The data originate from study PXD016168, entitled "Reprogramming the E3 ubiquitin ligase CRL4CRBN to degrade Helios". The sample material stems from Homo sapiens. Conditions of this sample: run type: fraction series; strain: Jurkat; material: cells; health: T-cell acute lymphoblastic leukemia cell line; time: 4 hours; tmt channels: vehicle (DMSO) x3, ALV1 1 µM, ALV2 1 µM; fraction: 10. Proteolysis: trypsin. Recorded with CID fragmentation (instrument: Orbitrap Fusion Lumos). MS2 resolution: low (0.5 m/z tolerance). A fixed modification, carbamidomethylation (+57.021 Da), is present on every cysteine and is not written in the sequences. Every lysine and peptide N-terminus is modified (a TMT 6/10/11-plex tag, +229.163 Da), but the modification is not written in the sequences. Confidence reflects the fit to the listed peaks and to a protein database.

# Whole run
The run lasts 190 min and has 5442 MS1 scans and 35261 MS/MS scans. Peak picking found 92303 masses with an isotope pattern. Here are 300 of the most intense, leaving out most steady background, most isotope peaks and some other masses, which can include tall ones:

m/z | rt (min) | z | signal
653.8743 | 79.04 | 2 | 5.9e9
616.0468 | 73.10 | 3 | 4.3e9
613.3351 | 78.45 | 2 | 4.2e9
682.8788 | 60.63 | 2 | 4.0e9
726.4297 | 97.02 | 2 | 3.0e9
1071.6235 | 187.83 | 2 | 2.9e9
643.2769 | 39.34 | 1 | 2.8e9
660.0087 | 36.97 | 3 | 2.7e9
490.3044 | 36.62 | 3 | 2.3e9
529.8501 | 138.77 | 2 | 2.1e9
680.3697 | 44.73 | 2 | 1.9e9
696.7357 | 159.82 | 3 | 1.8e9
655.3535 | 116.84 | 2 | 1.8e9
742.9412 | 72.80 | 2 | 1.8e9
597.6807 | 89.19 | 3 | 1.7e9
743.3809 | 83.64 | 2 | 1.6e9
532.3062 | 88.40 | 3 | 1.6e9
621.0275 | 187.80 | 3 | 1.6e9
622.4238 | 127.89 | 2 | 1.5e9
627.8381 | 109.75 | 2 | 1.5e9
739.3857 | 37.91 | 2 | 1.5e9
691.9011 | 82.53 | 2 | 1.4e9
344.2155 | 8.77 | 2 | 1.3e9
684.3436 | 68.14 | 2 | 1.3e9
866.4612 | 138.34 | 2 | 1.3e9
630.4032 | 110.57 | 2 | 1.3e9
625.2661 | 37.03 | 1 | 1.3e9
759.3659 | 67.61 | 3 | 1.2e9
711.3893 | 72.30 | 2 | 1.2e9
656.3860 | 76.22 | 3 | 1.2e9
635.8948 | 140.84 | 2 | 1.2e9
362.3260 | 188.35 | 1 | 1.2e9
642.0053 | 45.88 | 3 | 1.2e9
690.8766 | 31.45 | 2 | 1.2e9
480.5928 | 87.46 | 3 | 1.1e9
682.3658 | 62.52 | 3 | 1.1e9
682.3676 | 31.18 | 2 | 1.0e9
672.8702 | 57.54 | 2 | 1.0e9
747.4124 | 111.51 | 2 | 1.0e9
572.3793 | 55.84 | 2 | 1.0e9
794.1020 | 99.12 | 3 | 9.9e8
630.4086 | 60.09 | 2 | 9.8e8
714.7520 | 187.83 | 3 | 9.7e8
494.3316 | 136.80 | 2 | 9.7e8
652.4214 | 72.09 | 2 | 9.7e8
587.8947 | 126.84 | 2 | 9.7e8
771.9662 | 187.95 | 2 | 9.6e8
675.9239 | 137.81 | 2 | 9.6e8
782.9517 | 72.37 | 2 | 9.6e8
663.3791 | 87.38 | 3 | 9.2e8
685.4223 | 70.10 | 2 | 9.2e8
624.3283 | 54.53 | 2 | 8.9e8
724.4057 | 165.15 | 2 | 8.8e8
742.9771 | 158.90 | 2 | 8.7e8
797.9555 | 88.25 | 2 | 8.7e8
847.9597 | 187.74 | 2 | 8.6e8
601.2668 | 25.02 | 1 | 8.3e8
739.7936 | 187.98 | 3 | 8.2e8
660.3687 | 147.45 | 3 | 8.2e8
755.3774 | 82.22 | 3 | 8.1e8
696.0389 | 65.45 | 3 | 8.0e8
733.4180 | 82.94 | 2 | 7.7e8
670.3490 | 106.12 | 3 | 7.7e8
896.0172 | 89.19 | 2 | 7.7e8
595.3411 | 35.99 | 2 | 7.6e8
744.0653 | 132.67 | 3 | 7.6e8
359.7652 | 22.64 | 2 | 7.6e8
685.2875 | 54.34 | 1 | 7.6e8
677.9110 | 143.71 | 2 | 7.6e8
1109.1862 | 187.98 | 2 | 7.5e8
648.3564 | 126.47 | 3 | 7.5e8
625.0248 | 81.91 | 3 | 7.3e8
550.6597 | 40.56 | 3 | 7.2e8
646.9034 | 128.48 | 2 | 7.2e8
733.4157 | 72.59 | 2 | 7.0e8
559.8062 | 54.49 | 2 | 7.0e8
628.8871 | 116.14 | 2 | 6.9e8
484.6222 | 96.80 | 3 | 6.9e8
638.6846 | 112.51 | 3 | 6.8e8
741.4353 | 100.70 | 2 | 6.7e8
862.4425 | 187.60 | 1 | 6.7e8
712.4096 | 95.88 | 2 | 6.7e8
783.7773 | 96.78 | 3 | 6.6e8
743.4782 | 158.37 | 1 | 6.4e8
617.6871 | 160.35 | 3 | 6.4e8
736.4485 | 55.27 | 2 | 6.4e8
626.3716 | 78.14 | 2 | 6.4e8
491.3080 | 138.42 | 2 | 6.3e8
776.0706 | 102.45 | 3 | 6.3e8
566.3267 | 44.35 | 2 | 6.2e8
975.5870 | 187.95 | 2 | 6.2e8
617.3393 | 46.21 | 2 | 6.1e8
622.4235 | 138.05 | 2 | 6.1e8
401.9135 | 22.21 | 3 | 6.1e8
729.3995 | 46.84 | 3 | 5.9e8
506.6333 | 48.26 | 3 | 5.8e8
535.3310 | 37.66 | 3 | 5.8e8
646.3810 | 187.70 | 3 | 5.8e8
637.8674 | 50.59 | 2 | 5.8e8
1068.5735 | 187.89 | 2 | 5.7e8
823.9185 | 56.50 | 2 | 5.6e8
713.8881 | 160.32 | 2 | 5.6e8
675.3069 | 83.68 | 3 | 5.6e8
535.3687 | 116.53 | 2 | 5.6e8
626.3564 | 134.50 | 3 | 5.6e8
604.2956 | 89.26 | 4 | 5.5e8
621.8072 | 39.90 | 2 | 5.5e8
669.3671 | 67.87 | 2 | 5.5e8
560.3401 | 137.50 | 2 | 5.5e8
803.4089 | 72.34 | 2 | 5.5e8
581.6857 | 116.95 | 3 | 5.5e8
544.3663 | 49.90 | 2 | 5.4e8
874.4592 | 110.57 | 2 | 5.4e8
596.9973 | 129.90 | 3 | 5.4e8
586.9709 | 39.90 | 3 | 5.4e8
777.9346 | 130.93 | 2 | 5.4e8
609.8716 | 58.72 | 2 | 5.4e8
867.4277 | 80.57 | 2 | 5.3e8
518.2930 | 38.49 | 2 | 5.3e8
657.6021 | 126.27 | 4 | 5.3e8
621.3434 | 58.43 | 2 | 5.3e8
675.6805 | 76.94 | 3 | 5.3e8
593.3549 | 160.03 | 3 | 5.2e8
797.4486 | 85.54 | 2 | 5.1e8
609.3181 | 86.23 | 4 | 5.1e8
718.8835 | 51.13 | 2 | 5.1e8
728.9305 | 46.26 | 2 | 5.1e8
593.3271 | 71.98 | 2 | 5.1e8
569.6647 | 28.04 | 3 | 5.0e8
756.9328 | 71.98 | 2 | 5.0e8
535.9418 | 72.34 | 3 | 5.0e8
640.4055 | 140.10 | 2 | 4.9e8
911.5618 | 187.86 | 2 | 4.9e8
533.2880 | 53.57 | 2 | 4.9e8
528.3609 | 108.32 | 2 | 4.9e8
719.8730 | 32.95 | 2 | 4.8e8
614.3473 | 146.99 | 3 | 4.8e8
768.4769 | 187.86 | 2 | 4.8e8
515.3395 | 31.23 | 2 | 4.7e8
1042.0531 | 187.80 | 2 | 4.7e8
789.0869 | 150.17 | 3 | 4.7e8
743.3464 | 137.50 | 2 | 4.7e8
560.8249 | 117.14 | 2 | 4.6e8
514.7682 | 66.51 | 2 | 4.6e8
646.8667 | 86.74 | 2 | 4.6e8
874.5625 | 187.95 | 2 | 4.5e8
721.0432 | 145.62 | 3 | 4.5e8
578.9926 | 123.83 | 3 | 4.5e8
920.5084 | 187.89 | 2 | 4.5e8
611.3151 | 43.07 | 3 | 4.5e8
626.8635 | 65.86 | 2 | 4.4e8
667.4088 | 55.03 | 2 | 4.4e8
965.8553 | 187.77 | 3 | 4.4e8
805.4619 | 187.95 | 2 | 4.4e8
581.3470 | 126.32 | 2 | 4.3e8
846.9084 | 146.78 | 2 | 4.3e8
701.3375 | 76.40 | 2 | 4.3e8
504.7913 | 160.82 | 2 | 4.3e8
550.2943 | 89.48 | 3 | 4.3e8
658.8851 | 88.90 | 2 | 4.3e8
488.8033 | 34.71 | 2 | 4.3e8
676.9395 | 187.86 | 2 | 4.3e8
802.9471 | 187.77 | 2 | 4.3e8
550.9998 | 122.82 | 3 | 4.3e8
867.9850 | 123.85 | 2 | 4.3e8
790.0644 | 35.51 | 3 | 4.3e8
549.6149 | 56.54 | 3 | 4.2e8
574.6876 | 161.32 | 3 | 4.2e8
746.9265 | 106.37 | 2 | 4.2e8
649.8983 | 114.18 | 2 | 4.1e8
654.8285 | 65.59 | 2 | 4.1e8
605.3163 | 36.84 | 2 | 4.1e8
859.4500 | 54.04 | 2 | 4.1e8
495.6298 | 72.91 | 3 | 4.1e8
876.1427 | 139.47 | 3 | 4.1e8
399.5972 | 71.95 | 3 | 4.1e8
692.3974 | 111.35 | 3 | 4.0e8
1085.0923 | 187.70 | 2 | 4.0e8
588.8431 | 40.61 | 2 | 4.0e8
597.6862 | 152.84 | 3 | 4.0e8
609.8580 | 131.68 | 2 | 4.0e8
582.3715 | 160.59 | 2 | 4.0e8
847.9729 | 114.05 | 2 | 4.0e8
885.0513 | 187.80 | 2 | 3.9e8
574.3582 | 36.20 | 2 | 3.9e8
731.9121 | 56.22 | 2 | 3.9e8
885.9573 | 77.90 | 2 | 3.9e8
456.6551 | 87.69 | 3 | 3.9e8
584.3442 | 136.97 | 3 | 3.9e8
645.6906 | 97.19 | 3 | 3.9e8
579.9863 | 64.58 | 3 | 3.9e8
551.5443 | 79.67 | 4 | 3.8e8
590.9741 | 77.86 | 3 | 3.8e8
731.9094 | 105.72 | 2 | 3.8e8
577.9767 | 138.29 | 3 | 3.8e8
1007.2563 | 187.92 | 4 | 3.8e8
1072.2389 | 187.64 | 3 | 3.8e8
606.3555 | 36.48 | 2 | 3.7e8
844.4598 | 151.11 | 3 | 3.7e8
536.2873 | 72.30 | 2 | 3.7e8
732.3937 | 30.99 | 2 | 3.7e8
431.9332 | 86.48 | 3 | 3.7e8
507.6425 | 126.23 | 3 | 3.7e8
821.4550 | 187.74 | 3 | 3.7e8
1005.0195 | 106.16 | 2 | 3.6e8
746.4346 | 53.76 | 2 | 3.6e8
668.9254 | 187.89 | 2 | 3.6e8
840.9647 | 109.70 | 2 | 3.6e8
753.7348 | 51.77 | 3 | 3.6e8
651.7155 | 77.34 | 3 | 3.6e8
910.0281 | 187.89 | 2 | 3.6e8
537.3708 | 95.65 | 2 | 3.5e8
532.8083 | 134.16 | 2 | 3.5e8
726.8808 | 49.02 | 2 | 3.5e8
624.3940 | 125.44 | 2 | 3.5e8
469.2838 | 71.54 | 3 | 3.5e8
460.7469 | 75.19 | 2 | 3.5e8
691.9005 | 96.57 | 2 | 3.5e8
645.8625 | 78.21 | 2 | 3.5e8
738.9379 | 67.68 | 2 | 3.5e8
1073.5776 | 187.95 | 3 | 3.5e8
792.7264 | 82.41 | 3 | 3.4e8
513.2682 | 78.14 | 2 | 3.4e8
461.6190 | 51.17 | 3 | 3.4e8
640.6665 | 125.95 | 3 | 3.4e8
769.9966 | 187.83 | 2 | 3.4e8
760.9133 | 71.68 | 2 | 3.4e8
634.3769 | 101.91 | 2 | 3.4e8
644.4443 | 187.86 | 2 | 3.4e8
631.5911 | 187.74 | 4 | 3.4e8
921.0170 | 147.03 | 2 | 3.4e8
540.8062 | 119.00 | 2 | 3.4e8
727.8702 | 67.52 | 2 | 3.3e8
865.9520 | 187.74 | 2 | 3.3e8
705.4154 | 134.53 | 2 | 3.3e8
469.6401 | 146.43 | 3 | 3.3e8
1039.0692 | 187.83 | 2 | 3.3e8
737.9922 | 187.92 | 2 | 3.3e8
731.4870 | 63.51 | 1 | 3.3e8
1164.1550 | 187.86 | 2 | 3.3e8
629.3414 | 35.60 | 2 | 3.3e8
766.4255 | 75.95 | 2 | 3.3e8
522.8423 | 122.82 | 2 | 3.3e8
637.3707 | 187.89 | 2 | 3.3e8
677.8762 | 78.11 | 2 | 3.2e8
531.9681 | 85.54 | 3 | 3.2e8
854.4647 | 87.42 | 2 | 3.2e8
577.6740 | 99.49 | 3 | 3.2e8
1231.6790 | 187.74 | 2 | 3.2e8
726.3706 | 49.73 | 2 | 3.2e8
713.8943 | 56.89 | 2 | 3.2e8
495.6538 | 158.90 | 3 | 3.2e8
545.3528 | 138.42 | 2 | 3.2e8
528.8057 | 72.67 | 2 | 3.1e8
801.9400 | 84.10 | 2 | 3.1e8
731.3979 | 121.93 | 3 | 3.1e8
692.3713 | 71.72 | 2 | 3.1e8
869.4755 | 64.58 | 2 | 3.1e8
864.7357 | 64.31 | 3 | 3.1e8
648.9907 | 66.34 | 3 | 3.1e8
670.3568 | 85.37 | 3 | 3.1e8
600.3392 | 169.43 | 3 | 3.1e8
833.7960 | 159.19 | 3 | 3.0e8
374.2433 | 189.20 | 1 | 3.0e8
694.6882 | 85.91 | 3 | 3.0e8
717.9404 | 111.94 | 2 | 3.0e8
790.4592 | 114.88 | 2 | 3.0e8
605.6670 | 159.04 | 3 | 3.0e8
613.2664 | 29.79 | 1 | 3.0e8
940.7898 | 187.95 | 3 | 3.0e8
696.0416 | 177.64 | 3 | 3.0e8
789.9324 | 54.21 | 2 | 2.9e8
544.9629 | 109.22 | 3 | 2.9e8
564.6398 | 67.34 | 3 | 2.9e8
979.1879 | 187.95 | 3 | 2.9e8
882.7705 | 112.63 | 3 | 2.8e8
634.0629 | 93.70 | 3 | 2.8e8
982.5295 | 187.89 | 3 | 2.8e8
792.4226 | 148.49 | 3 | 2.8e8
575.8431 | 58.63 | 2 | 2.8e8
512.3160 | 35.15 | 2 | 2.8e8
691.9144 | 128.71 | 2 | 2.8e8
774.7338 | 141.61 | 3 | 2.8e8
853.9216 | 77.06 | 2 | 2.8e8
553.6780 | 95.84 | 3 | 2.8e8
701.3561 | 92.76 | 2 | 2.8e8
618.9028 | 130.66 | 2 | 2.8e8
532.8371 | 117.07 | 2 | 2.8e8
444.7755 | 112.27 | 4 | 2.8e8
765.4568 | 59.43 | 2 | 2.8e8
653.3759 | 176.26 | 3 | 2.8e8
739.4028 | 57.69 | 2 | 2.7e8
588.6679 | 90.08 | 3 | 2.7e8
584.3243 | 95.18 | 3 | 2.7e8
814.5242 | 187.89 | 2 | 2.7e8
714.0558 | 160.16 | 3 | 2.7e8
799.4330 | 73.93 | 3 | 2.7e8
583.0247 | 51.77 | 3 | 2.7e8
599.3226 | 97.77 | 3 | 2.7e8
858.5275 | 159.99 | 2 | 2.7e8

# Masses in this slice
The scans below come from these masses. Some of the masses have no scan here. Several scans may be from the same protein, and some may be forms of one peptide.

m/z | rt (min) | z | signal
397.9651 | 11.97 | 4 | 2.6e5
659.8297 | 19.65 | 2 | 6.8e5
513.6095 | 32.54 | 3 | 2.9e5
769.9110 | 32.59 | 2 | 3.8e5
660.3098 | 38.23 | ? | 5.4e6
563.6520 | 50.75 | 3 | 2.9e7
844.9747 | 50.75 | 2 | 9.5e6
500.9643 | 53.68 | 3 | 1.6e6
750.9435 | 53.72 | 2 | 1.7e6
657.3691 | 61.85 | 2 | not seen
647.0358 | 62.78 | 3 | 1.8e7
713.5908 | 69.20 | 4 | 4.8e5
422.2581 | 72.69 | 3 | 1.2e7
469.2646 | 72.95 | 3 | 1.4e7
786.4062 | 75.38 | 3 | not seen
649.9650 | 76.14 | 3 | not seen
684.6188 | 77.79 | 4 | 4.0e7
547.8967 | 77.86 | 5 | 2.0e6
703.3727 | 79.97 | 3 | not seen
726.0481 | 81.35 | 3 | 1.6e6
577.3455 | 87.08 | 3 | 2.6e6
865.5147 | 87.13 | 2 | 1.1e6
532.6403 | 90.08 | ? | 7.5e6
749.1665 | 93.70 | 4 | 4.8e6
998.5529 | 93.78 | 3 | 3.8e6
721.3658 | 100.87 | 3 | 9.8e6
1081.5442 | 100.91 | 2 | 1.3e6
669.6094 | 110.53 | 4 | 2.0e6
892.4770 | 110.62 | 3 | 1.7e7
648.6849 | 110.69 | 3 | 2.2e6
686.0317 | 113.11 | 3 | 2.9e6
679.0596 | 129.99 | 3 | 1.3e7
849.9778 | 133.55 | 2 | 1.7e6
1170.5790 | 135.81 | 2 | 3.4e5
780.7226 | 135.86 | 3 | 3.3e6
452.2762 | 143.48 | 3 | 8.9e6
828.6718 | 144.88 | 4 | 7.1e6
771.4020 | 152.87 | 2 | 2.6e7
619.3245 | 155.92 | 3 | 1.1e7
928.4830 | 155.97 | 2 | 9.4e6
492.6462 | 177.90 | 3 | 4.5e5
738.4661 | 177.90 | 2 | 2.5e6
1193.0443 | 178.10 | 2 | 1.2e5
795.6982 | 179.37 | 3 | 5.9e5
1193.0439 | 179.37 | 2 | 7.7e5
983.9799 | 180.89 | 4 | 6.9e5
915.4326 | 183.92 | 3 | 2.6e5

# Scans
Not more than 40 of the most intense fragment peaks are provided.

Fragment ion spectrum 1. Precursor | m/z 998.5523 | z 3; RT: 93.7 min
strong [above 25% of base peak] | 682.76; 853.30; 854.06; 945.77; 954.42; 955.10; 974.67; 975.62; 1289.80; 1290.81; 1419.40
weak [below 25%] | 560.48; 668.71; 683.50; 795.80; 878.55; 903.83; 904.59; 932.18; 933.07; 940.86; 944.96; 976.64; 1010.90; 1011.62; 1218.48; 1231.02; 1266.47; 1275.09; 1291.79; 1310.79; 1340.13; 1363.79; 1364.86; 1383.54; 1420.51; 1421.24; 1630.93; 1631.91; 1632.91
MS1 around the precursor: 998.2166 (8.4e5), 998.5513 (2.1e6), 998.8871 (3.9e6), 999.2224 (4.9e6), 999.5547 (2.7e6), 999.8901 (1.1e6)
Peak labels:
560.48	y3
974.67	y7
1289.80	y10
1630.93	y13
878.55	b6
1363.79	b8
682.76	b8++
795.80	b10++
853.30	b11++
903.83	b12++
954.42	b13++
1010.90	b14++
944.96	b13-H2O++
Match: SFASQQQKPEDTTIPSTELAK (probable, 85%)
Source protein: 26S proteasome non-ATPase regulatory subunit 8 (PSMD8, P48556)

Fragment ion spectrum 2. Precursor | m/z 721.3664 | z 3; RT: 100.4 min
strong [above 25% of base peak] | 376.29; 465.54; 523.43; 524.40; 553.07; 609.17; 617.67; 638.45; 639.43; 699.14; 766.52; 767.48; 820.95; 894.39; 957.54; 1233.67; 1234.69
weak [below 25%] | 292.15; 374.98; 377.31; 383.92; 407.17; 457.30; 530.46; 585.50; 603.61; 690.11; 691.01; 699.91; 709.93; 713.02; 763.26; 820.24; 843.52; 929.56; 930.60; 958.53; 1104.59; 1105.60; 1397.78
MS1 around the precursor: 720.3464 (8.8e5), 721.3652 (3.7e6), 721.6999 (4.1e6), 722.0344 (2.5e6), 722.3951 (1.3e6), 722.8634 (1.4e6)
Peak labels:
376.29	y1
523.43	y2
638.45	y3
766.52	y4
383.92	y4++
929.56	y5
465.54	y5++
603.61	y7++
457.30	b2
585.50	b3
843.52	b5
957.54	b6
1104.59	b7
553.07	b7++
1233.67	b8
617.67	b8++
699.14	b9++
763.26	b10++
894.39	b12++
690.11	b9-H2O++
377.31	y1 iso1
524.40	y2 iso1
639.43	y3 iso1
767.48	y4 iso1
958.53	b6 iso1
Match: QVQEENFEYQDFK (confident, 99%)
Source protein: Kinesin-like protein KIF14 (KIF14, Q15058)

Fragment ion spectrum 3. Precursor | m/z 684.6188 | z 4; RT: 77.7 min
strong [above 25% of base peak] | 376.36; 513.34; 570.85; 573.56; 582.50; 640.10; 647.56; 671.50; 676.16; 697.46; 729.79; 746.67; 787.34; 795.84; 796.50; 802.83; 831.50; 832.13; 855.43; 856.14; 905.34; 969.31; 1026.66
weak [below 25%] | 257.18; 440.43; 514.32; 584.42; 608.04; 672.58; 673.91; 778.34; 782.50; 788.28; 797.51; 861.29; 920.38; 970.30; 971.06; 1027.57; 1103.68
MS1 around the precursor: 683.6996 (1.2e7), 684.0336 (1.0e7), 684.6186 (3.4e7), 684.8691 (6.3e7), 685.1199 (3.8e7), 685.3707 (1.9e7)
Peak labels:
376.36	y1
513.34	y2
257.18	y2++
584.42	y3
671.50	y4
729.79	y11++
855.43	y13++
570.85	y13+++
920.38	y14++
647.56	y15+++
802.83	y20+++
697.46	b5
796.50	b6
1026.66	b8
582.50	b9++
640.10	b10++
746.67	b12++
795.84	b13++
831.50	b14++
905.34	b15++
969.31	b16++
782.50	y5-NH3
514.32	y2 iso1
672.58	y4 iso1
797.51	b6 iso1
1027.57	b8 iso1
Match: TPPTAVTEHDVNVAFQQSAHK (confident, 99%)
Source protein: Gamma-tubulin complex component 4 (TUBGCP4, Q9UGJ1)

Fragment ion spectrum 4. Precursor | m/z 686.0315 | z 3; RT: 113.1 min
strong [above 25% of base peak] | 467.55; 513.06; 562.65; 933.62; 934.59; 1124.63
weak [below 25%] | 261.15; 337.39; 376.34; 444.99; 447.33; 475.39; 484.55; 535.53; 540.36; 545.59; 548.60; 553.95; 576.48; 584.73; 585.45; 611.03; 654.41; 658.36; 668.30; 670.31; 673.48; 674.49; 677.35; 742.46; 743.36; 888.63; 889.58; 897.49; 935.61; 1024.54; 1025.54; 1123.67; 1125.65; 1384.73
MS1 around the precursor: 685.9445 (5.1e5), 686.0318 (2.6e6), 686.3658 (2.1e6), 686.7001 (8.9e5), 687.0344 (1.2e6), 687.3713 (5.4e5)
Peak labels:
376.34	y1
447.33	y2
576.48	y3
673.48	y4
337.39	y4++
933.62	y6
467.55	y6++
545.59	y8++
540.36	b2
742.46	b4
1024.54	b7
513.06	b7++
1123.67	b8
562.65	b8++
611.03	b9++
674.49	y4 iso1
Match: FYSDPQGVPYPEAK (confident, 99%)
Source protein: Heat shock protein 105 kDa (HSPH1, Q92598)

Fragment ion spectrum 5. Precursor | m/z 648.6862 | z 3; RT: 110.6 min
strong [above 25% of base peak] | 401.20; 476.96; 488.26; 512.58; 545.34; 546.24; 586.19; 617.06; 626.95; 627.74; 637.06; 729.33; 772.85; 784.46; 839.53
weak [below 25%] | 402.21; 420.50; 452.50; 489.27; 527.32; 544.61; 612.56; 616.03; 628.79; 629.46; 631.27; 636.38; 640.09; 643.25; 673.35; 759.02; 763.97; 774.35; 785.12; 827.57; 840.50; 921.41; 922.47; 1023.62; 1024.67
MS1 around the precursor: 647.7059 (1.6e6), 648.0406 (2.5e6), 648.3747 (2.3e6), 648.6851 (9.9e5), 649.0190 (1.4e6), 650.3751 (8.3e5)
Peak labels:
401.20	y3
488.26	y4
545.34	y5
673.35	y6
774.35	y7
921.41	y8
839.53	b6
476.96	b7++
1023.62	b8
512.58	b8++
586.19	b9++
636.38	b10++
729.33	b12++
527.32	y5-H2O
772.85	y14++ or b13++
402.21	y3 iso1
489.27	y4 iso1
840.50	b6 iso1
Match: VANEPVLAFTQGSPER (confident, 99%)
Source protein: Delta-1-pyrroline-5-carboxylate dehydrogenase, mitochondrial (ALDH4A1, P30038)

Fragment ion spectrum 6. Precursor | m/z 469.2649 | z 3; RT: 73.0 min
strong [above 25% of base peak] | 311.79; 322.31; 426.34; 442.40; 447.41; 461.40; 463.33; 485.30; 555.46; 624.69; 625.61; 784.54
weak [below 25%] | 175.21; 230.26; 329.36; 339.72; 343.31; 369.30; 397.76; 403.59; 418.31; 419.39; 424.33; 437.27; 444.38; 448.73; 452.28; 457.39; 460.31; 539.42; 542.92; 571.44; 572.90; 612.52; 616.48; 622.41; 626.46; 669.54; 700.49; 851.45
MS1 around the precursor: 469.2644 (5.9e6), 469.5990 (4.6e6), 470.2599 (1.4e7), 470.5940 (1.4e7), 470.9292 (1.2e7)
Peak labels:
175.21	y1
322.31	y2
485.30	y3
622.41	y4
311.79	y4++
369.30	y5++
397.76	y6++
851.45	y7
426.34	y7++
539.42	y9++
329.36	b1
442.40	b2
555.46	b3
612.52	b4
669.54	b5
784.54	b6
461.40	b7++
542.92	b8++
616.48	b9++
424.33	b2-H2O
463.33	parent-H2O+++
Match: VILGGDHYFR (confident, 99%)
Source protein: Kinesin-like protein KIF14 (KIF14, Q15058)

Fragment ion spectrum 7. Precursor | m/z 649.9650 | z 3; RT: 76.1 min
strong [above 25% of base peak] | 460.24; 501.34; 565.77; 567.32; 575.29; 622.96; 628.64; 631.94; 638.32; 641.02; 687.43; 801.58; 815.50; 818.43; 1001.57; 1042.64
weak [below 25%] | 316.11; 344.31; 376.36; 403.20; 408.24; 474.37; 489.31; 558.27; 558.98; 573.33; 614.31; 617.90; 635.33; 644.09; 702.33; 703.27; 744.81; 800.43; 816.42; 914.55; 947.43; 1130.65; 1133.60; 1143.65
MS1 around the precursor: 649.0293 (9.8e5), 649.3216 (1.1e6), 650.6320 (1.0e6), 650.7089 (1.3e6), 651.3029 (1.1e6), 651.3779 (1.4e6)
Peak labels:
403.20	y4
460.24	y5
575.29	y6
703.27	y7
818.43	y8
947.43	y9
474.37	y9++
1133.60	y10
567.32	y10++
501.34	b3
687.43	b4
815.50	b5
408.24	b5++
1001.57	b6
1130.65	b7
565.77	b7++
744.81	b10++
800.43	y8-H2O
614.31	b8-H2O++
558.27	y6-NH3 or y10-H2O++
644.09	parent-H2O+++
816.42	b5 iso1
Match: GVDWQWEDQDGGNGR (confident, 99%)
Source protein: E3 ubiquitin-protein ligase MIB1 (MIB1, Q86YT6)

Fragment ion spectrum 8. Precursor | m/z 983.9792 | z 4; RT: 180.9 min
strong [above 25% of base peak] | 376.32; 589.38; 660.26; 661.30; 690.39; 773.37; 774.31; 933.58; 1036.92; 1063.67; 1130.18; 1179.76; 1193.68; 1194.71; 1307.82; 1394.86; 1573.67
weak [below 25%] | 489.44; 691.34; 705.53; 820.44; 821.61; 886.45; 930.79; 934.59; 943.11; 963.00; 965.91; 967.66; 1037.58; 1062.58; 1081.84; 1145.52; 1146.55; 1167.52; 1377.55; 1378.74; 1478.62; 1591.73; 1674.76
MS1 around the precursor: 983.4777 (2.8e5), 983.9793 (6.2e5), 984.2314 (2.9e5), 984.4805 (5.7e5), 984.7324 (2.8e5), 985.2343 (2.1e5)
Peak labels:
376.32	y1
943.11	y14++
1036.92	y16++
1130.18	y17++
1179.76	y18++
1394.86	y22++
1573.67	y25++
690.39	b4
1145.52	b8
1674.76	b13
691.34	b4 iso1
1146.55	b8 iso1
Match: M[+15.9949]EAIPCVVGDEEVWTSDVQYQVSPFNHGHK (probable, 90%)
Source protein: Delta-1-pyrroline-5-carboxylate dehydrogenase, mitochondrial (ALDH4A1, P30038)

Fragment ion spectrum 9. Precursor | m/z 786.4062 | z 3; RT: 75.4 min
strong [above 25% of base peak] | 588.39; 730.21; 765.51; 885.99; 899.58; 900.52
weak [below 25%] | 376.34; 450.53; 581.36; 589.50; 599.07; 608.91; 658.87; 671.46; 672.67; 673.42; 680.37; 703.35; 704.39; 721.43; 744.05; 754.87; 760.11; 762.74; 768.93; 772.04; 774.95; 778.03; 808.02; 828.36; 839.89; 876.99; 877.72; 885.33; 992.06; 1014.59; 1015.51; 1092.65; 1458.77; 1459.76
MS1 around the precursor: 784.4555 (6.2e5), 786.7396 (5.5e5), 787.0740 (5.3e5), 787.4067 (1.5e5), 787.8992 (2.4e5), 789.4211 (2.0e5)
Peak labels:
376.34	y1
588.39	y3
703.35	y4
899.58	y6
450.53	y6++
1014.59	y7
599.07	b9++
1458.77	b11
730.21	b11++
828.36	b13++
885.33	b14++
672.67	b10++ or y16+++
589.50	y3 iso1
704.39	y4 iso1
1015.51	y7 iso1
Match: ITHPTDTSNFDPVDPDK (confident, 99%)
Source protein: Serine/threonine-protein kinase LATS1 (LATS1, O95835)

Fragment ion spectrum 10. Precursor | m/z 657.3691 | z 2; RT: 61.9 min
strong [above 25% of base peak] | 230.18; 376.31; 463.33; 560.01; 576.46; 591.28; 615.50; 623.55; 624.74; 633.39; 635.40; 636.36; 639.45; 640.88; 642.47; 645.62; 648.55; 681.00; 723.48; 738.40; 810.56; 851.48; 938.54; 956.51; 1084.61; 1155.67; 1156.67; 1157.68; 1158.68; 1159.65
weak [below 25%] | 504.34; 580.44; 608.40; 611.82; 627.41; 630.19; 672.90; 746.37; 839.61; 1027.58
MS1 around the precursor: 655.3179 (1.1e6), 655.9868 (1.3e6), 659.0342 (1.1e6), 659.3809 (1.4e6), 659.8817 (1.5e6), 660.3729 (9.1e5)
Peak labels:
376.31	y1
463.33	y2
576.46	y3
723.48	y4
810.56	y5
1027.58	y7
504.34	b3
591.28	b4
738.40	b5
851.48	b6
938.54	b7
648.55	parent-H2O++
Match: GGCSFLSK (confident, 99%)
Source protein: Protease-associated domain-containing protein 1 (PRADC1, Q9BSG0)

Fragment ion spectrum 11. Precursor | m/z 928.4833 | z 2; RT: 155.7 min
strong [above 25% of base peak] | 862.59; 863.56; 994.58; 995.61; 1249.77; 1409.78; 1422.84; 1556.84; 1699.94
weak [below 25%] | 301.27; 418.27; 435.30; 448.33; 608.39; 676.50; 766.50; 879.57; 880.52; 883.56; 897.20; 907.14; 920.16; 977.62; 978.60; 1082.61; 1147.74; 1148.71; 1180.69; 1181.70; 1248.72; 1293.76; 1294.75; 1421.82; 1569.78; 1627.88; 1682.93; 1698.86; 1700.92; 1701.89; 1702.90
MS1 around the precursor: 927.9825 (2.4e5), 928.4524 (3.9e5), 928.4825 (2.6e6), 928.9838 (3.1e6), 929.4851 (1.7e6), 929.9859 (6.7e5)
Peak labels:
435.30	y3
676.50	y5
862.59	y7
977.62	y8
1147.74	y10
1248.72	y11
301.27	b1
448.33	b2
608.39	b3
766.50	b5
879.57	b6
994.58	b7
1180.69	b9
1293.76	b10
1421.82	b11
418.27	y3-NH3
Match: AFCTGLDSVLQPYR (confident, 99%)
Source protein: Gamma-tubulin complex component 4 (TUBGCP4, Q9UGJ1)

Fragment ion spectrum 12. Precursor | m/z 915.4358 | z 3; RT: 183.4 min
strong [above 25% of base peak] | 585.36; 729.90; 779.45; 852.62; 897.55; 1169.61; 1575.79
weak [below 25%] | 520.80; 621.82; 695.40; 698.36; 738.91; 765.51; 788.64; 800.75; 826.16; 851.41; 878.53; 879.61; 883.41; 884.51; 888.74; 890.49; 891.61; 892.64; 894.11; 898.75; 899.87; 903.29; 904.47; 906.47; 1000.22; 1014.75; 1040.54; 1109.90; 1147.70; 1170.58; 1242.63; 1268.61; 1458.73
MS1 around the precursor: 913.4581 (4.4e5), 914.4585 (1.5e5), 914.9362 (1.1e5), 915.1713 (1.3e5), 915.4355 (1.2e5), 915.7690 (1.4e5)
Peak labels:
698.36	y6
884.51	y8
1169.61	y11
585.36	y11++
1268.61	y12
852.62	y16++
1040.54	b7
520.80	b7++
1242.63	b9
621.82	b9++
695.40	b10++
738.91	b11++
1575.79	b12
788.64	b12++
1458.73	b11-H2O
729.90	b11-H2O++
779.45	b12-H2O++ or y7-H2O
1170.58	y11 iso1
Match: NLASDFYSDFSVPSTSVGSYESR (probable, 90%)
Source protein: Kinesin-like protein KIF14 (KIF14, Q15058)

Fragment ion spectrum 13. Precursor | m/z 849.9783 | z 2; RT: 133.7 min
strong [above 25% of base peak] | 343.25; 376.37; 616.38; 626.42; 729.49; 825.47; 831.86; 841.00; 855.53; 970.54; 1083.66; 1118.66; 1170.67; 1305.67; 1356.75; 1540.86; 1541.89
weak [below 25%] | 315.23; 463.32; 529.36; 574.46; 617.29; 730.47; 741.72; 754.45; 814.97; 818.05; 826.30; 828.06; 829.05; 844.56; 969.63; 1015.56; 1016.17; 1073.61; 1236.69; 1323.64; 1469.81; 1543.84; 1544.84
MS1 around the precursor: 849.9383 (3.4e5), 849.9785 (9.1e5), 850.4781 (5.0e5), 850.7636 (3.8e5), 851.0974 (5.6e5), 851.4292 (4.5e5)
Peak labels:
376.37	y1
463.32	y2
626.42	y3
754.45	y4
855.53	y5
970.54	y6
1083.66	y7
1170.67	y8
1356.75	y9
343.25	b1
529.36	b2
616.38	b3
729.49	b4
844.56	b5
1073.61	b7
1236.69	b8
1323.64	b9
1305.67	b9-H2O
315.23	a1
841.00	parent-H2O++
617.29	b3 iso1
730.47	b4 iso1
Match: IWSLDTQYSK (confident, 99%)
Source protein: Transforming growth factor beta-1 proprotein (TGFB1, P01137)

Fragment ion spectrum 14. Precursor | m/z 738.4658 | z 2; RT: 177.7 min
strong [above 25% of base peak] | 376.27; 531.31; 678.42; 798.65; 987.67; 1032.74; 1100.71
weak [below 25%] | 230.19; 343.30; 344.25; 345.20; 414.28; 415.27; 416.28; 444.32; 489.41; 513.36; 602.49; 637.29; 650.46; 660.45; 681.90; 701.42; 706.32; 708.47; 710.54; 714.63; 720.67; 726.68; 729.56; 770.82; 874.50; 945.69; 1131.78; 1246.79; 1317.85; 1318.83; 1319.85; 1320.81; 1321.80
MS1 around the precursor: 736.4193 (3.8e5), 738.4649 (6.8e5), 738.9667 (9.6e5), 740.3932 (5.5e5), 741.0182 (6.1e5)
Peak labels:
376.27	y1
489.41	y2
602.49	y3
701.42	y4
798.65	y5
945.69	y6
1032.74	y7
1131.78	y8
345.20	b1
444.32	b2
531.31	b3
678.42	b4
874.50	b6
987.67	b7
1100.71	b8
513.36	b3-H2O
660.45	b4-H2O
650.46	a4
729.56	parent-H2O++
Match: DVSFPVLIK (confident, 99%)
Source protein: Cyclin-D-binding Myb-like transcription factor 1 (DMTF1, Q9Y222)

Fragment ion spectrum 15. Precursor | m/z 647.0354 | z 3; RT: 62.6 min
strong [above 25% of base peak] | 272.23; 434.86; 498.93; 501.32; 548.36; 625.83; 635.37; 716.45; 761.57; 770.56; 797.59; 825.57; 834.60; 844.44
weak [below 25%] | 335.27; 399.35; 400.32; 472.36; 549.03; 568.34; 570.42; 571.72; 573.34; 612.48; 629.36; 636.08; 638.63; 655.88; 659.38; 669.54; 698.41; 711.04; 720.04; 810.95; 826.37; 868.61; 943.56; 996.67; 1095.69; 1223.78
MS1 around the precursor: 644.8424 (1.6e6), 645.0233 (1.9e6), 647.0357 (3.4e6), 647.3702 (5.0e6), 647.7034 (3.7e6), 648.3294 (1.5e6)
Peak labels:
272.23	y2
400.32	y3
501.32	y4
629.36	y5
716.45	y6
844.44	y7
943.56	y8
472.36	y8++
571.72	y10++
636.08	y11++
570.42	b3
669.54	b4
335.27	b4++
797.59	b5
399.35	b5++
868.61	b6
434.86	b6++
996.67	b7
498.93	b7++
1095.69	b8
548.36	b8++
1223.78	b9
612.48	b9++
655.88	b10++
720.04	b11++
770.56	b12++
834.60	b13++
698.41	y6-H2O
711.04	b11-H2O++
761.57	b12-H2O++
825.57	b13-H2O++
Match: VLQVQAQVQSQTQPR (confident, 99%)
Source protein: Cip1-interacting zinc finger protein (CIZ1, Q9ULV3)

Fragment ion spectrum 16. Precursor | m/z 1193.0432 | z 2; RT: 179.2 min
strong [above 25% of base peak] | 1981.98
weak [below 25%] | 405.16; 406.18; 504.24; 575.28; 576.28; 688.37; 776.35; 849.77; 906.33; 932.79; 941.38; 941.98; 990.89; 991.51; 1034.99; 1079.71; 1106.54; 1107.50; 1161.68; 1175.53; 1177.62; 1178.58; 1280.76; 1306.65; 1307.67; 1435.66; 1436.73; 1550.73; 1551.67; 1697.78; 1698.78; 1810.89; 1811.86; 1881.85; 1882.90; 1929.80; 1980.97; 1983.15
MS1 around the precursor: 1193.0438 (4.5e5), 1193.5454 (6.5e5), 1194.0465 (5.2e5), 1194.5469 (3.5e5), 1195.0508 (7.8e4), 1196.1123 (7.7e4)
Peak labels:
405.16	y4
504.24	y5
575.28	y6
688.37	y7
1106.54	b8
1177.62	b9
1306.65	b10
1435.66	b11
1550.73	b12
1697.78	b13
1810.89	b14
1881.85	b15
1980.97	b16
406.18	y4 iso1
576.28	y6 iso1
1107.50	b8 iso1
1307.67	b10 iso1
1551.67	b12 iso1
Match: AGVSCCELAEEDFLAVSPSD (probable, 90%)
Source protein: 28S rRNA (cytosine-C(5))-methyltransferase (NSUN5, Q96P11)

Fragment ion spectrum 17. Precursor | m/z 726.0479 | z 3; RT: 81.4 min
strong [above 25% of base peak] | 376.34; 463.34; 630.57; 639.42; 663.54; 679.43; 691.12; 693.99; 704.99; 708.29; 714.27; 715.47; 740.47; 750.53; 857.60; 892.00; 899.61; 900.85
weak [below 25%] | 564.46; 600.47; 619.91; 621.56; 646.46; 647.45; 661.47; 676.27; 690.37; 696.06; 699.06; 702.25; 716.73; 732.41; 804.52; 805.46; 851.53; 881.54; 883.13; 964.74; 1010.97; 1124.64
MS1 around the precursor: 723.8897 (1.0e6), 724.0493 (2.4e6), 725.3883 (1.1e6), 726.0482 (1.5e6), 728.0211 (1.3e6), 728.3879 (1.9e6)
Peak labels:
376.34	y1
463.34	y2
564.46	y3
679.43	y4
750.53	y5
851.53	y6
639.42	y10++
600.47	b3
899.61	b6
1124.64	b8
619.91	b9++
663.54	b10++
714.27	b11++
857.60	b14++
661.47	y4-H2O
732.41	y5-H2O
630.57	y10-H2O++
704.99	b11-H2O++
740.47	b12-H2O++
892.00	b15-H2O++
Match: WIADPSPQNSTADTSK (confident, 99%)
Source protein: 3-hydroxy-3-methylglutaryl-coenzyme A reductase (HMGCR, P04035)

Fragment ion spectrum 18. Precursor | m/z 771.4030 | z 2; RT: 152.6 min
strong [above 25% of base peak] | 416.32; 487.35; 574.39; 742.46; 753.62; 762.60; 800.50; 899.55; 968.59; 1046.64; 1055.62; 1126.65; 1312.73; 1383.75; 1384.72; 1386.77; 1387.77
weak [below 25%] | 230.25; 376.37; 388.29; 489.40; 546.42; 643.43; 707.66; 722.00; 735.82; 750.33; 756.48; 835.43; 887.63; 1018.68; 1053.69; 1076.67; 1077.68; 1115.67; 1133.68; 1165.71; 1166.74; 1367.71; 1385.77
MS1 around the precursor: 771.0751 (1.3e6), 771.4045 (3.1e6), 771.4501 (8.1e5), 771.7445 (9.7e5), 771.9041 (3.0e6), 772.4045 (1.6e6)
Peak labels:
643.43	y5
742.46	y6
968.59	y8
1055.62	y9
1126.65	y10
416.32	b1
487.35	b2
574.39	b3
800.50	b5
899.55	b6
1046.64	b7
1133.68	b8
1367.71	b10
1115.67	b8-H2O
388.29	a1
546.42	a3
1018.68	a7
762.60	parent-H2O++
Match: WASPEVFSFSR (confident, 99%)
Source protein: Tyrosine-protein kinase ITK/TSK (ITK, Q08881)

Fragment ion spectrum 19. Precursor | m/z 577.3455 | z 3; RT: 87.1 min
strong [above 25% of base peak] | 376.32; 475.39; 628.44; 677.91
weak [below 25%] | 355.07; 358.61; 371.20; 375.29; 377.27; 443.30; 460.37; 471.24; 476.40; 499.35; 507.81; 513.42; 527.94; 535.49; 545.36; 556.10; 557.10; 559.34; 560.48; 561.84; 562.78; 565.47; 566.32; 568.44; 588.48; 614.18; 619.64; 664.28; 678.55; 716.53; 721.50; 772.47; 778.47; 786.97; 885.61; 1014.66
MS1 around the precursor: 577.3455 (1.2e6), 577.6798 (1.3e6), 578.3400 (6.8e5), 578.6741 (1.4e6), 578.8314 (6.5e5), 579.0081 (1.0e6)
Peak labels:
376.32	y1
475.39	y2
588.48	y3
716.53	y4
772.47	b5
885.61	b6
443.30	b6++
1014.66	b7
507.81	b7++
628.44	b9++
677.91	b10++
545.36	a3
377.27	y1 iso1
476.40	y2 iso1
Match: QQSAQLEQLVK (confident, 99%)
Source protein: FYVE and coiled-coil domain-containing protein 1 (FYCO1, Q9BQS8)

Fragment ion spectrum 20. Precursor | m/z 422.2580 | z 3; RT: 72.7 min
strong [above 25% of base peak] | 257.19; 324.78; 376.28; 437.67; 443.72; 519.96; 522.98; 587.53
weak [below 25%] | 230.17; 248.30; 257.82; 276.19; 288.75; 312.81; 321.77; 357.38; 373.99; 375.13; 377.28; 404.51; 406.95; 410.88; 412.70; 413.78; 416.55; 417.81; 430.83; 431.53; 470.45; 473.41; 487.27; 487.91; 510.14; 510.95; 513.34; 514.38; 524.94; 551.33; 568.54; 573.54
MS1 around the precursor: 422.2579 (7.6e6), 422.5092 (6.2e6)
Peak labels: no assignments
Match: no confident match

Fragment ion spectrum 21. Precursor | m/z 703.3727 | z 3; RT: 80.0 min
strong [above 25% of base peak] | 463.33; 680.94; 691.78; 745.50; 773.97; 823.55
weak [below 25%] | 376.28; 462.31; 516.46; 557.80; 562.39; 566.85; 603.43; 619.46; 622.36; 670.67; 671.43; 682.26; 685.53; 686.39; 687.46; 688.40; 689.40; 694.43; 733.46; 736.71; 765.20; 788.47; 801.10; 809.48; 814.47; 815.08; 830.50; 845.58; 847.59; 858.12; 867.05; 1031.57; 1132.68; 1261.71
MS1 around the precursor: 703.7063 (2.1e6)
Peak labels:
376.28	y1
463.33	y2
562.39	y3
619.46	y4
733.46	y5
847.59	y6
462.31	b2
689.40	b4
788.47	b5
845.58	b6
1031.57	b8
516.46	b8++
1132.68	b9
566.85	b9++
1261.71	b10
745.50	b12++
773.97	b13++
823.55	b14++
867.05	b15++
830.50	y6-NH3
671.43	b4-H2O
557.80	b9-H2O++
622.36	b10-H2O++
814.47	b14-H2O++
858.12	b15-H2O++
Match: MTLNVGGETENNGVSK (confident, 99%)
Source protein: Kinesin-like protein KIF14 (KIF14, Q15058)

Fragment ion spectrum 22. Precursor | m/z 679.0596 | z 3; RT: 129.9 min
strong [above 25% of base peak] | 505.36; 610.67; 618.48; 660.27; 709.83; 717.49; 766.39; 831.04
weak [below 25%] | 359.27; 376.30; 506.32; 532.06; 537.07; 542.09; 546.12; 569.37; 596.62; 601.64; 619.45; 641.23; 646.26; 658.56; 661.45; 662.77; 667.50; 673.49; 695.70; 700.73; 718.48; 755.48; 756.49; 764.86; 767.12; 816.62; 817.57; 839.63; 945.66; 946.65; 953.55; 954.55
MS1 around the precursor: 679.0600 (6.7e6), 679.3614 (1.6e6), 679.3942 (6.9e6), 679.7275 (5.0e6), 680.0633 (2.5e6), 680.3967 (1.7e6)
Peak labels:
376.30	y1
505.36	y2
618.48	y3
717.49	y4
816.62	y5
945.66	y6
542.09	y7++
641.23	y9++
569.37	b3
755.48	b4
953.55	b6
546.12	b7++
610.67	b8++
660.27	b9++
709.83	b10++
766.39	b11++
537.07	b7-H2O++
506.32	y2 iso1
619.45	y3 iso1
718.48	y4 iso1
Match: EPLWPTHEVVLEK (confident, 99%)
Source protein: Bromodomain adjacent to zinc finger domain protein 2A (BAZ2A, Q9UIF9)

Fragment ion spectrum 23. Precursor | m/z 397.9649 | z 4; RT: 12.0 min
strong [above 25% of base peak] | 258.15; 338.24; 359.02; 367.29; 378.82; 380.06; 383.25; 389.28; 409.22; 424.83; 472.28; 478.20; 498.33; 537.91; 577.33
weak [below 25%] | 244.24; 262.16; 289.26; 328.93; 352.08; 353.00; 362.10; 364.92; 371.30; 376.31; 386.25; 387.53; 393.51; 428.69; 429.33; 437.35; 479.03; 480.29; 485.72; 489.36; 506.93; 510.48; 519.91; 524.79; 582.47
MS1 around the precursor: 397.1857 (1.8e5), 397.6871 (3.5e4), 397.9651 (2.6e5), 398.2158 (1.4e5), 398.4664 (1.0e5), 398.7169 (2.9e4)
Peak labels:
262.16	y2
409.22	y3
480.29	y4
577.33	y5
289.26	y5++
367.29	y6++
424.83	y7++
489.36	y8++
537.91	y9++
258.15	b2++
371.30	b4++
428.69	b5++
506.93	b6++
359.02	y9+++ or b1
Match: ERPEDRPAFSR (confident, 99%)
Source protein: Tyrosine-protein kinase ITK/TSK (ITK, Q08881)

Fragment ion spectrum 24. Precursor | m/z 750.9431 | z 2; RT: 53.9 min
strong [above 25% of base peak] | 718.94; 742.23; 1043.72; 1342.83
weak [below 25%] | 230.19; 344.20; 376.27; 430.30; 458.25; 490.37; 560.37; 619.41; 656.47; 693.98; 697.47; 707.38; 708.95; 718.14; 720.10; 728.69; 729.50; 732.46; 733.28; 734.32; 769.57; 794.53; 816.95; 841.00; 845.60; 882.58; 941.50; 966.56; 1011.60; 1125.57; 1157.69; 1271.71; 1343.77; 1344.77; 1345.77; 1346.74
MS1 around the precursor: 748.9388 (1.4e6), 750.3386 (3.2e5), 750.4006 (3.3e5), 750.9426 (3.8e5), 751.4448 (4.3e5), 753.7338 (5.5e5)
Peak labels:
376.27	y1
490.37	y2
619.41	y3
732.46	y4
845.60	y5
1043.72	y7
1157.69	y8
344.20	b1
458.25	b2
656.47	b4
769.57	b5
882.58	b6
1011.60	b7
1125.57	b8
430.30	a2
742.23	parent-H2O++
Match: NNPTLLENK (confident, 99%)
Source protein: Cyclin-D-binding Myb-like transcription factor 1 (DMTF1, Q9Y222)

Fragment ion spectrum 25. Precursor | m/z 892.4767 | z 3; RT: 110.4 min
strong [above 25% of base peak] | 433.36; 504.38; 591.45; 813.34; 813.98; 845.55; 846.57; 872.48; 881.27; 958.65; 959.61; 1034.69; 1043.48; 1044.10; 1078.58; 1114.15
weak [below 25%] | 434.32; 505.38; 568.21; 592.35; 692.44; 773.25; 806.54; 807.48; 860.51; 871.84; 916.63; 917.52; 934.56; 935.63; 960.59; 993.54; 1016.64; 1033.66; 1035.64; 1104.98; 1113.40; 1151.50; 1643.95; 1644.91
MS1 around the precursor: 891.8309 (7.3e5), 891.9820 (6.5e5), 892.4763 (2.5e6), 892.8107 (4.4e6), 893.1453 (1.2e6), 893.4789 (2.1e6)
Peak labels:
433.36	y2
504.38	y3
591.45	y4
692.44	y5
806.54	y6
934.56	y7
1033.66	y8
845.55	b6
958.65	b7
871.84	b14++
1043.48	b17++
917.52	y7-NH3
1016.64	y8-NH3
1113.40	b19-H2O++
434.32	y2 iso1
807.48	y6 iso1
Match: SAENTILPEEETVVQNTSAGK (probable, 90%)
Source protein: Kinesin-like protein KIF14 (KIF14, Q15058)

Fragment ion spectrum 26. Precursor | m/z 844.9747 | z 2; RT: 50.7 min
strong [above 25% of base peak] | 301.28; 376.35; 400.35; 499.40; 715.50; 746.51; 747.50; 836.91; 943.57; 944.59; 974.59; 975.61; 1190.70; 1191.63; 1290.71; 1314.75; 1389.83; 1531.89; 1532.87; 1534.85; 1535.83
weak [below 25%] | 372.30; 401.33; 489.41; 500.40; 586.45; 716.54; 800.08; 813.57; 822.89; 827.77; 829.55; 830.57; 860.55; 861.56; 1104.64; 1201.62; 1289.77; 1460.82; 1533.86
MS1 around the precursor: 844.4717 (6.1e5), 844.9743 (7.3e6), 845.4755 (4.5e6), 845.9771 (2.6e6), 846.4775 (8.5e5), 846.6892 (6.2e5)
Peak labels:
376.35	y1
489.41	y2
746.51	y4
860.55	y5
974.59	y6
1190.70	y8
1289.77	y9
301.28	b1
400.35	b2
499.40	b3
586.45	b4
715.50	b5
829.55	b6
943.57	b7
372.30	a2
836.91	parent-NH3++
401.33	b2 iso1
Match: AVVSENNPCIK (confident, 99%)
Source protein: Tyrosine-protein kinase ITK/TSK (ITK, Q08881)

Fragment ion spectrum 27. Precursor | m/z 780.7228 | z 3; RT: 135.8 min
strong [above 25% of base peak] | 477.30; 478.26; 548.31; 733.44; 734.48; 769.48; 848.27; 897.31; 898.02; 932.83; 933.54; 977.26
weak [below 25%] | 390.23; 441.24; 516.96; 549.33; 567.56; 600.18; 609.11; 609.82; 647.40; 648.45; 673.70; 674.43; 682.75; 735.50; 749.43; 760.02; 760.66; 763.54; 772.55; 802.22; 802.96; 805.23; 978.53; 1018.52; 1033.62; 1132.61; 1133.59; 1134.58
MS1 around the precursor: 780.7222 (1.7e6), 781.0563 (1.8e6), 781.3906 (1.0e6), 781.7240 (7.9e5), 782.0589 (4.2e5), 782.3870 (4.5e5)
Peak labels:
390.23	y3
477.30	y4
548.31	y5
647.40	y6
733.44	b4
516.96	b7++
1133.59	b8
897.31	b14++
932.83	b15++
933.54	a6
478.26	y4 iso1
1134.58	b8 iso1
Match: EFQVPMATTEGCLVASTNR (probable, 90%)
Source protein: 3-hydroxy-3-methylglutaryl-coenzyme A reductase (HMGCR, P04035)

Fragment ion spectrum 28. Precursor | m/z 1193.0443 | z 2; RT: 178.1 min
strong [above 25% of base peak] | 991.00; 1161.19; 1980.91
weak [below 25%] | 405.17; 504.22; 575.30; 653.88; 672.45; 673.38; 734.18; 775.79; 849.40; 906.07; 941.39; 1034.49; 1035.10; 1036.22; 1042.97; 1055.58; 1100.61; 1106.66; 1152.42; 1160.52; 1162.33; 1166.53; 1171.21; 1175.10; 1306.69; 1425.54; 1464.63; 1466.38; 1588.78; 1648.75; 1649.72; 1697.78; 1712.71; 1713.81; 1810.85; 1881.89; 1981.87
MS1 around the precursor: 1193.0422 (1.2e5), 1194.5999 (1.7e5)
The same precursor as scan 16. The peaks in common include scan 16's b10, b13, b14, b15, b16, y4, y5 and y6.
Peak labels:
405.17	y4
504.22	y5
575.30	y6
1106.66	b8
1306.69	b10
1697.78	b13
1810.85	b14
1881.89	b15
1980.91	b16
1160.52	b9-NH3
1981.87	b16 iso1
Match: AGVSCCELAEEDFLAVSPSD (probable, 90%)
Source protein: 28S rRNA (cytosine-C(5))-methyltransferase (NSUN5, Q96P11)

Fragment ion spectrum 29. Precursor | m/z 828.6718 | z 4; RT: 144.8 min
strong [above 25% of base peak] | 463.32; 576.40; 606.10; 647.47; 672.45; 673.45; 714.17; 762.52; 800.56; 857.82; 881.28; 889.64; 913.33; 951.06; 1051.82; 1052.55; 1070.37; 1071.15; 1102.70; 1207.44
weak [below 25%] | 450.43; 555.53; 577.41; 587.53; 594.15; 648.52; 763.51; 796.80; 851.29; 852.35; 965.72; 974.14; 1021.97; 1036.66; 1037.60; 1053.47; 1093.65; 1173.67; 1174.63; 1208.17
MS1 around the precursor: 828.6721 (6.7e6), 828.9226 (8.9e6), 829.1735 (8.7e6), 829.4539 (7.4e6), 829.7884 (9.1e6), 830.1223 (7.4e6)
Peak labels:
463.32	y2
576.40	y3
647.47	y4
762.52	y5
450.43	y6++
555.53	y8++
606.10	y9++
1021.97	y17++
1070.37	y18++
672.45	b4
1036.66	b7
1173.67	b8
587.53	b8++
965.72	b15++
1051.82	b17++
1207.44	b20++
857.82	y14++ or b13++
577.41	y3 iso1
648.52	y4 iso1
673.45	b4 iso1
763.51	y5 iso1
1037.60	b7 iso1
Match: TLLDFGCHPSLQDSEGDTPLHDAISK (confident, 99%)
Source protein: E3 ubiquitin-protein ligase MIB1 (MIB1, Q86YT6)

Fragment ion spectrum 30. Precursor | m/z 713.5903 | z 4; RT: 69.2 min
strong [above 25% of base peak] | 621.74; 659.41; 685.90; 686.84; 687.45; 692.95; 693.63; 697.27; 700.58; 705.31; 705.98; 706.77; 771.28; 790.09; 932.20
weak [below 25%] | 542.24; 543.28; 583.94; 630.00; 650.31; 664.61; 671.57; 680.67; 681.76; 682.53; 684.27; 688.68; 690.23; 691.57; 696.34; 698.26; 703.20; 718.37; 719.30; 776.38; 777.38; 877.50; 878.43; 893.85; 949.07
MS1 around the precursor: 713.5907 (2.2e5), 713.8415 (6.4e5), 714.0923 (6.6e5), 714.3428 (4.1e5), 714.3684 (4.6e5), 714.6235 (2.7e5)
Peak labels:
542.24	y4
705.31	y5
776.38	y6
877.50	y7
718.37	b4
659.41	b15+++
692.95	b16+++
777.38	y6 iso1
Match: EDEDPHRPPTSEELLTAYGYM[+15.9949]R (probable, 90%)
Source protein: Large subunit GTPase 1 homolog (LSG1, Q9H089)

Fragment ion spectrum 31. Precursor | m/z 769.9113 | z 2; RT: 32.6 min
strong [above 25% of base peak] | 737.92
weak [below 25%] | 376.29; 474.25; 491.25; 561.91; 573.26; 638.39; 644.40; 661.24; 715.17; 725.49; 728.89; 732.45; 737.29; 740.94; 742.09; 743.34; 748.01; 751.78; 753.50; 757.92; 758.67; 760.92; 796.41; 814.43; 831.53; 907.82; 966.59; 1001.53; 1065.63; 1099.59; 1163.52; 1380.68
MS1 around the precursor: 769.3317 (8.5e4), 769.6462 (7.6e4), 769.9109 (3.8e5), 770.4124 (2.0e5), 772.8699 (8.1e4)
Peak labels:
376.29	y1
638.39	y3
966.59	y7
1065.63	y8
573.26	b3
644.40	b4
743.34	b5
814.43	b6
1163.52	b9
760.92	parent-H2O++
Match: EDVAVASM[+15.9949]DK (confident, 99%)
Source protein: DNA annealing helicase and endonuclease ZRANB3 (ZRANB3, Q5FWF4)

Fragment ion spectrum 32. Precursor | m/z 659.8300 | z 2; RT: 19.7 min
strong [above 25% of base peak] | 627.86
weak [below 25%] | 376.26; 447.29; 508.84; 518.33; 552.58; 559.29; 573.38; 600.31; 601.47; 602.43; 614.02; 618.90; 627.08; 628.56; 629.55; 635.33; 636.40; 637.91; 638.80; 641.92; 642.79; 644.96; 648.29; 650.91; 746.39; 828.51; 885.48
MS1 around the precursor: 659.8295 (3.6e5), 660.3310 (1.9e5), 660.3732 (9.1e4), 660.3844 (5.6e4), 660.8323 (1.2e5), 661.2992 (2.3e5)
Peak labels:
573.38	b3
650.91	parent-H2O++
Match: TLESM[+15.9949]SSYR (possible, 60%)
Source protein: Bromodomain adjacent to zinc finger domain protein 2A (BAZ2A, Q9UIF9), if the peptide is right

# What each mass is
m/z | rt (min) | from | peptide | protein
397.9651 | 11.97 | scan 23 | ERPEDRPAFSR | ITK
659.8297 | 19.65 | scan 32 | TLESM[+15.9949]SSYR (uncertain) | BAZ2A, if the peptide is right
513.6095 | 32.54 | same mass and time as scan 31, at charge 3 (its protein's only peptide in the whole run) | EDVAVASM[+15.9949]DK | ZRANB3 (rests on one peptide)
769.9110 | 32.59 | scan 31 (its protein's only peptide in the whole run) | EDVAVASM[+15.9949]DK | ZRANB3 (rests on one peptide)
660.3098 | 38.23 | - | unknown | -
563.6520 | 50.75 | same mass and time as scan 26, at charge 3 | AVVSENNPCIK | ITK
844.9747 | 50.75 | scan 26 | AVVSENNPCIK | ITK
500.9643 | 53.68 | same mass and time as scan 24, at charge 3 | NNPTLLENK | DMTF1
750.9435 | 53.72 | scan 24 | NNPTLLENK | DMTF1
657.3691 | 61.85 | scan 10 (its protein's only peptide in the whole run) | GGCSFLSK | PRADC1 (rests on one peptide)
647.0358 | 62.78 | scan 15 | VLQVQAQVQSQTQPR | CIZ1
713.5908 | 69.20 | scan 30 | EDEDPHRPPTSEELLTAYGYM[+15.9949]R | LSG1
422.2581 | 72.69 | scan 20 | unknown | -
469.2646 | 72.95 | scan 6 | VILGGDHYFR | KIF14
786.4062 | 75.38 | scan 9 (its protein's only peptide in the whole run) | ITHPTDTSNFDPVDPDK | LATS1 (rests on one peptide)
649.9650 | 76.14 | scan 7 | GVDWQWEDQDGGNGR | MIB1
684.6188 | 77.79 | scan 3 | TPPTAVTEHDVNVAFQQSAHK | TUBGCP4
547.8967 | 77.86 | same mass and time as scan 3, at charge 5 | TPPTAVTEHDVNVAFQQSAHK | TUBGCP4
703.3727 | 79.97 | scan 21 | MTLNVGGETENNGVSK | KIF14
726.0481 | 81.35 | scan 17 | WIADPSPQNSTADTSK | HMGCR
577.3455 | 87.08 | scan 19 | QQSAQLEQLVK | FYCO1
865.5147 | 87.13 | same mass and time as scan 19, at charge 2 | QQSAQLEQLVK | FYCO1
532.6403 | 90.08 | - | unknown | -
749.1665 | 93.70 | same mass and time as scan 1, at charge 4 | SFASQQQKPEDTTIPSTELAK | PSMD8
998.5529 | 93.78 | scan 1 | SFASQQQKPEDTTIPSTELAK | PSMD8
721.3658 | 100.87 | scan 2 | QVQEENFEYQDFK | KIF14
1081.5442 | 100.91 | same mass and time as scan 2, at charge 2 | QVQEENFEYQDFK | KIF14
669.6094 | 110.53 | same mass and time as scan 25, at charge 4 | SAENTILPEEETVVQNTSAGK | KIF14
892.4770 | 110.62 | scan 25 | SAENTILPEEETVVQNTSAGK | KIF14
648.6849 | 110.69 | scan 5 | VANEPVLAFTQGSPER | ALDH4A1
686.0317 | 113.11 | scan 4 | FYSDPQGVPYPEAK | HSPH1
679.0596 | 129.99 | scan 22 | EPLWPTHEVVLEK | BAZ2A
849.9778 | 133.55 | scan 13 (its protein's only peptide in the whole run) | IWSLDTQYSK | TGFB1 (rests on one peptide)
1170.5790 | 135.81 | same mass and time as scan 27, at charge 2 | EFQVPMATTEGCLVASTNR | HMGCR
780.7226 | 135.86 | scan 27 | EFQVPMATTEGCLVASTNR | HMGCR
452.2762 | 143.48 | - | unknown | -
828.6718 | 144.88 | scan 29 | TLLDFGCHPSLQDSEGDTPLHDAISK | MIB1
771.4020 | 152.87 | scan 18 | WASPEVFSFSR | ITK
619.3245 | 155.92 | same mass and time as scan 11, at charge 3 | AFCTGLDSVLQPYR | TUBGCP4
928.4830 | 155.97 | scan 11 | AFCTGLDSVLQPYR | TUBGCP4
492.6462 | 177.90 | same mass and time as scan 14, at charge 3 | DVSFPVLIK | DMTF1
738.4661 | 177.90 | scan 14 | DVSFPVLIK | DMTF1
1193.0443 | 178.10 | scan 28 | AGVSCCELAEEDFLAVSPSD | NSUN5
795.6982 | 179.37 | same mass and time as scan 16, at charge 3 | AGVSCCELAEEDFLAVSPSD | NSUN5
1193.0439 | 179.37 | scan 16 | AGVSCCELAEEDFLAVSPSD | NSUN5
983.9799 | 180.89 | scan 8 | M[+15.9949]EAIPCVVGDEEVWTSDVQYQVSPFNHGHK | ALDH4A1
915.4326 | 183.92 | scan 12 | NLASDFYSDFSVPSTSVGSYESR | KIF14

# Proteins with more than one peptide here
- Scans 2, 6, 12, 21 and 25: 5 peptides of Kinesin-like protein KIF14 (KIF14, Q15058). These scans cover residues 143-158, 329-349, 888-897, 1482-1494 and 1540-1562 of its 1648 residues.
- Scans 3 and 11: 2 peptides of Gamma-tubulin complex component 4 (TUBGCP4, Q9UGJ1). These scans cover residues 88-101 and 382-402 of its 667 residues.
- Scans 5 and 8: 2 peptides of Delta-1-pyrroline-5-carboxylate dehydrogenase, mitochondrial (ALDH4A1, P30038). These scans cover residues 32-47 and 61-90 of its 563 residues.
- Scans 7 and 29: 2 peptides of E3 ubiquitin-protein ligase MIB1 (MIB1, Q86YT6). These scans cover residues 160-174 and 548-573 of its 1006 residues.
- Scans 14 and 24: 2 peptides of Cyclin-D-binding Myb-like transcription factor 1 (DMTF1, Q9Y222). These scans cover residues 396-404 and 415-423 of its 760 residues.
- Scans 17 and 27: 2 peptides of 3-hydroxy-3-methylglutaryl-coenzyme A reductase (HMGCR, P04035). These scans cover residues 273-288 and 550-568 of its 888 residues.
- Scans 18, 23 and 26: 3 peptides of Tyrosine-protein kinase ITK/TSK (ITK, Q08881). These scans cover residues 281-291, 524-534 and 597-607 of its 620 residues.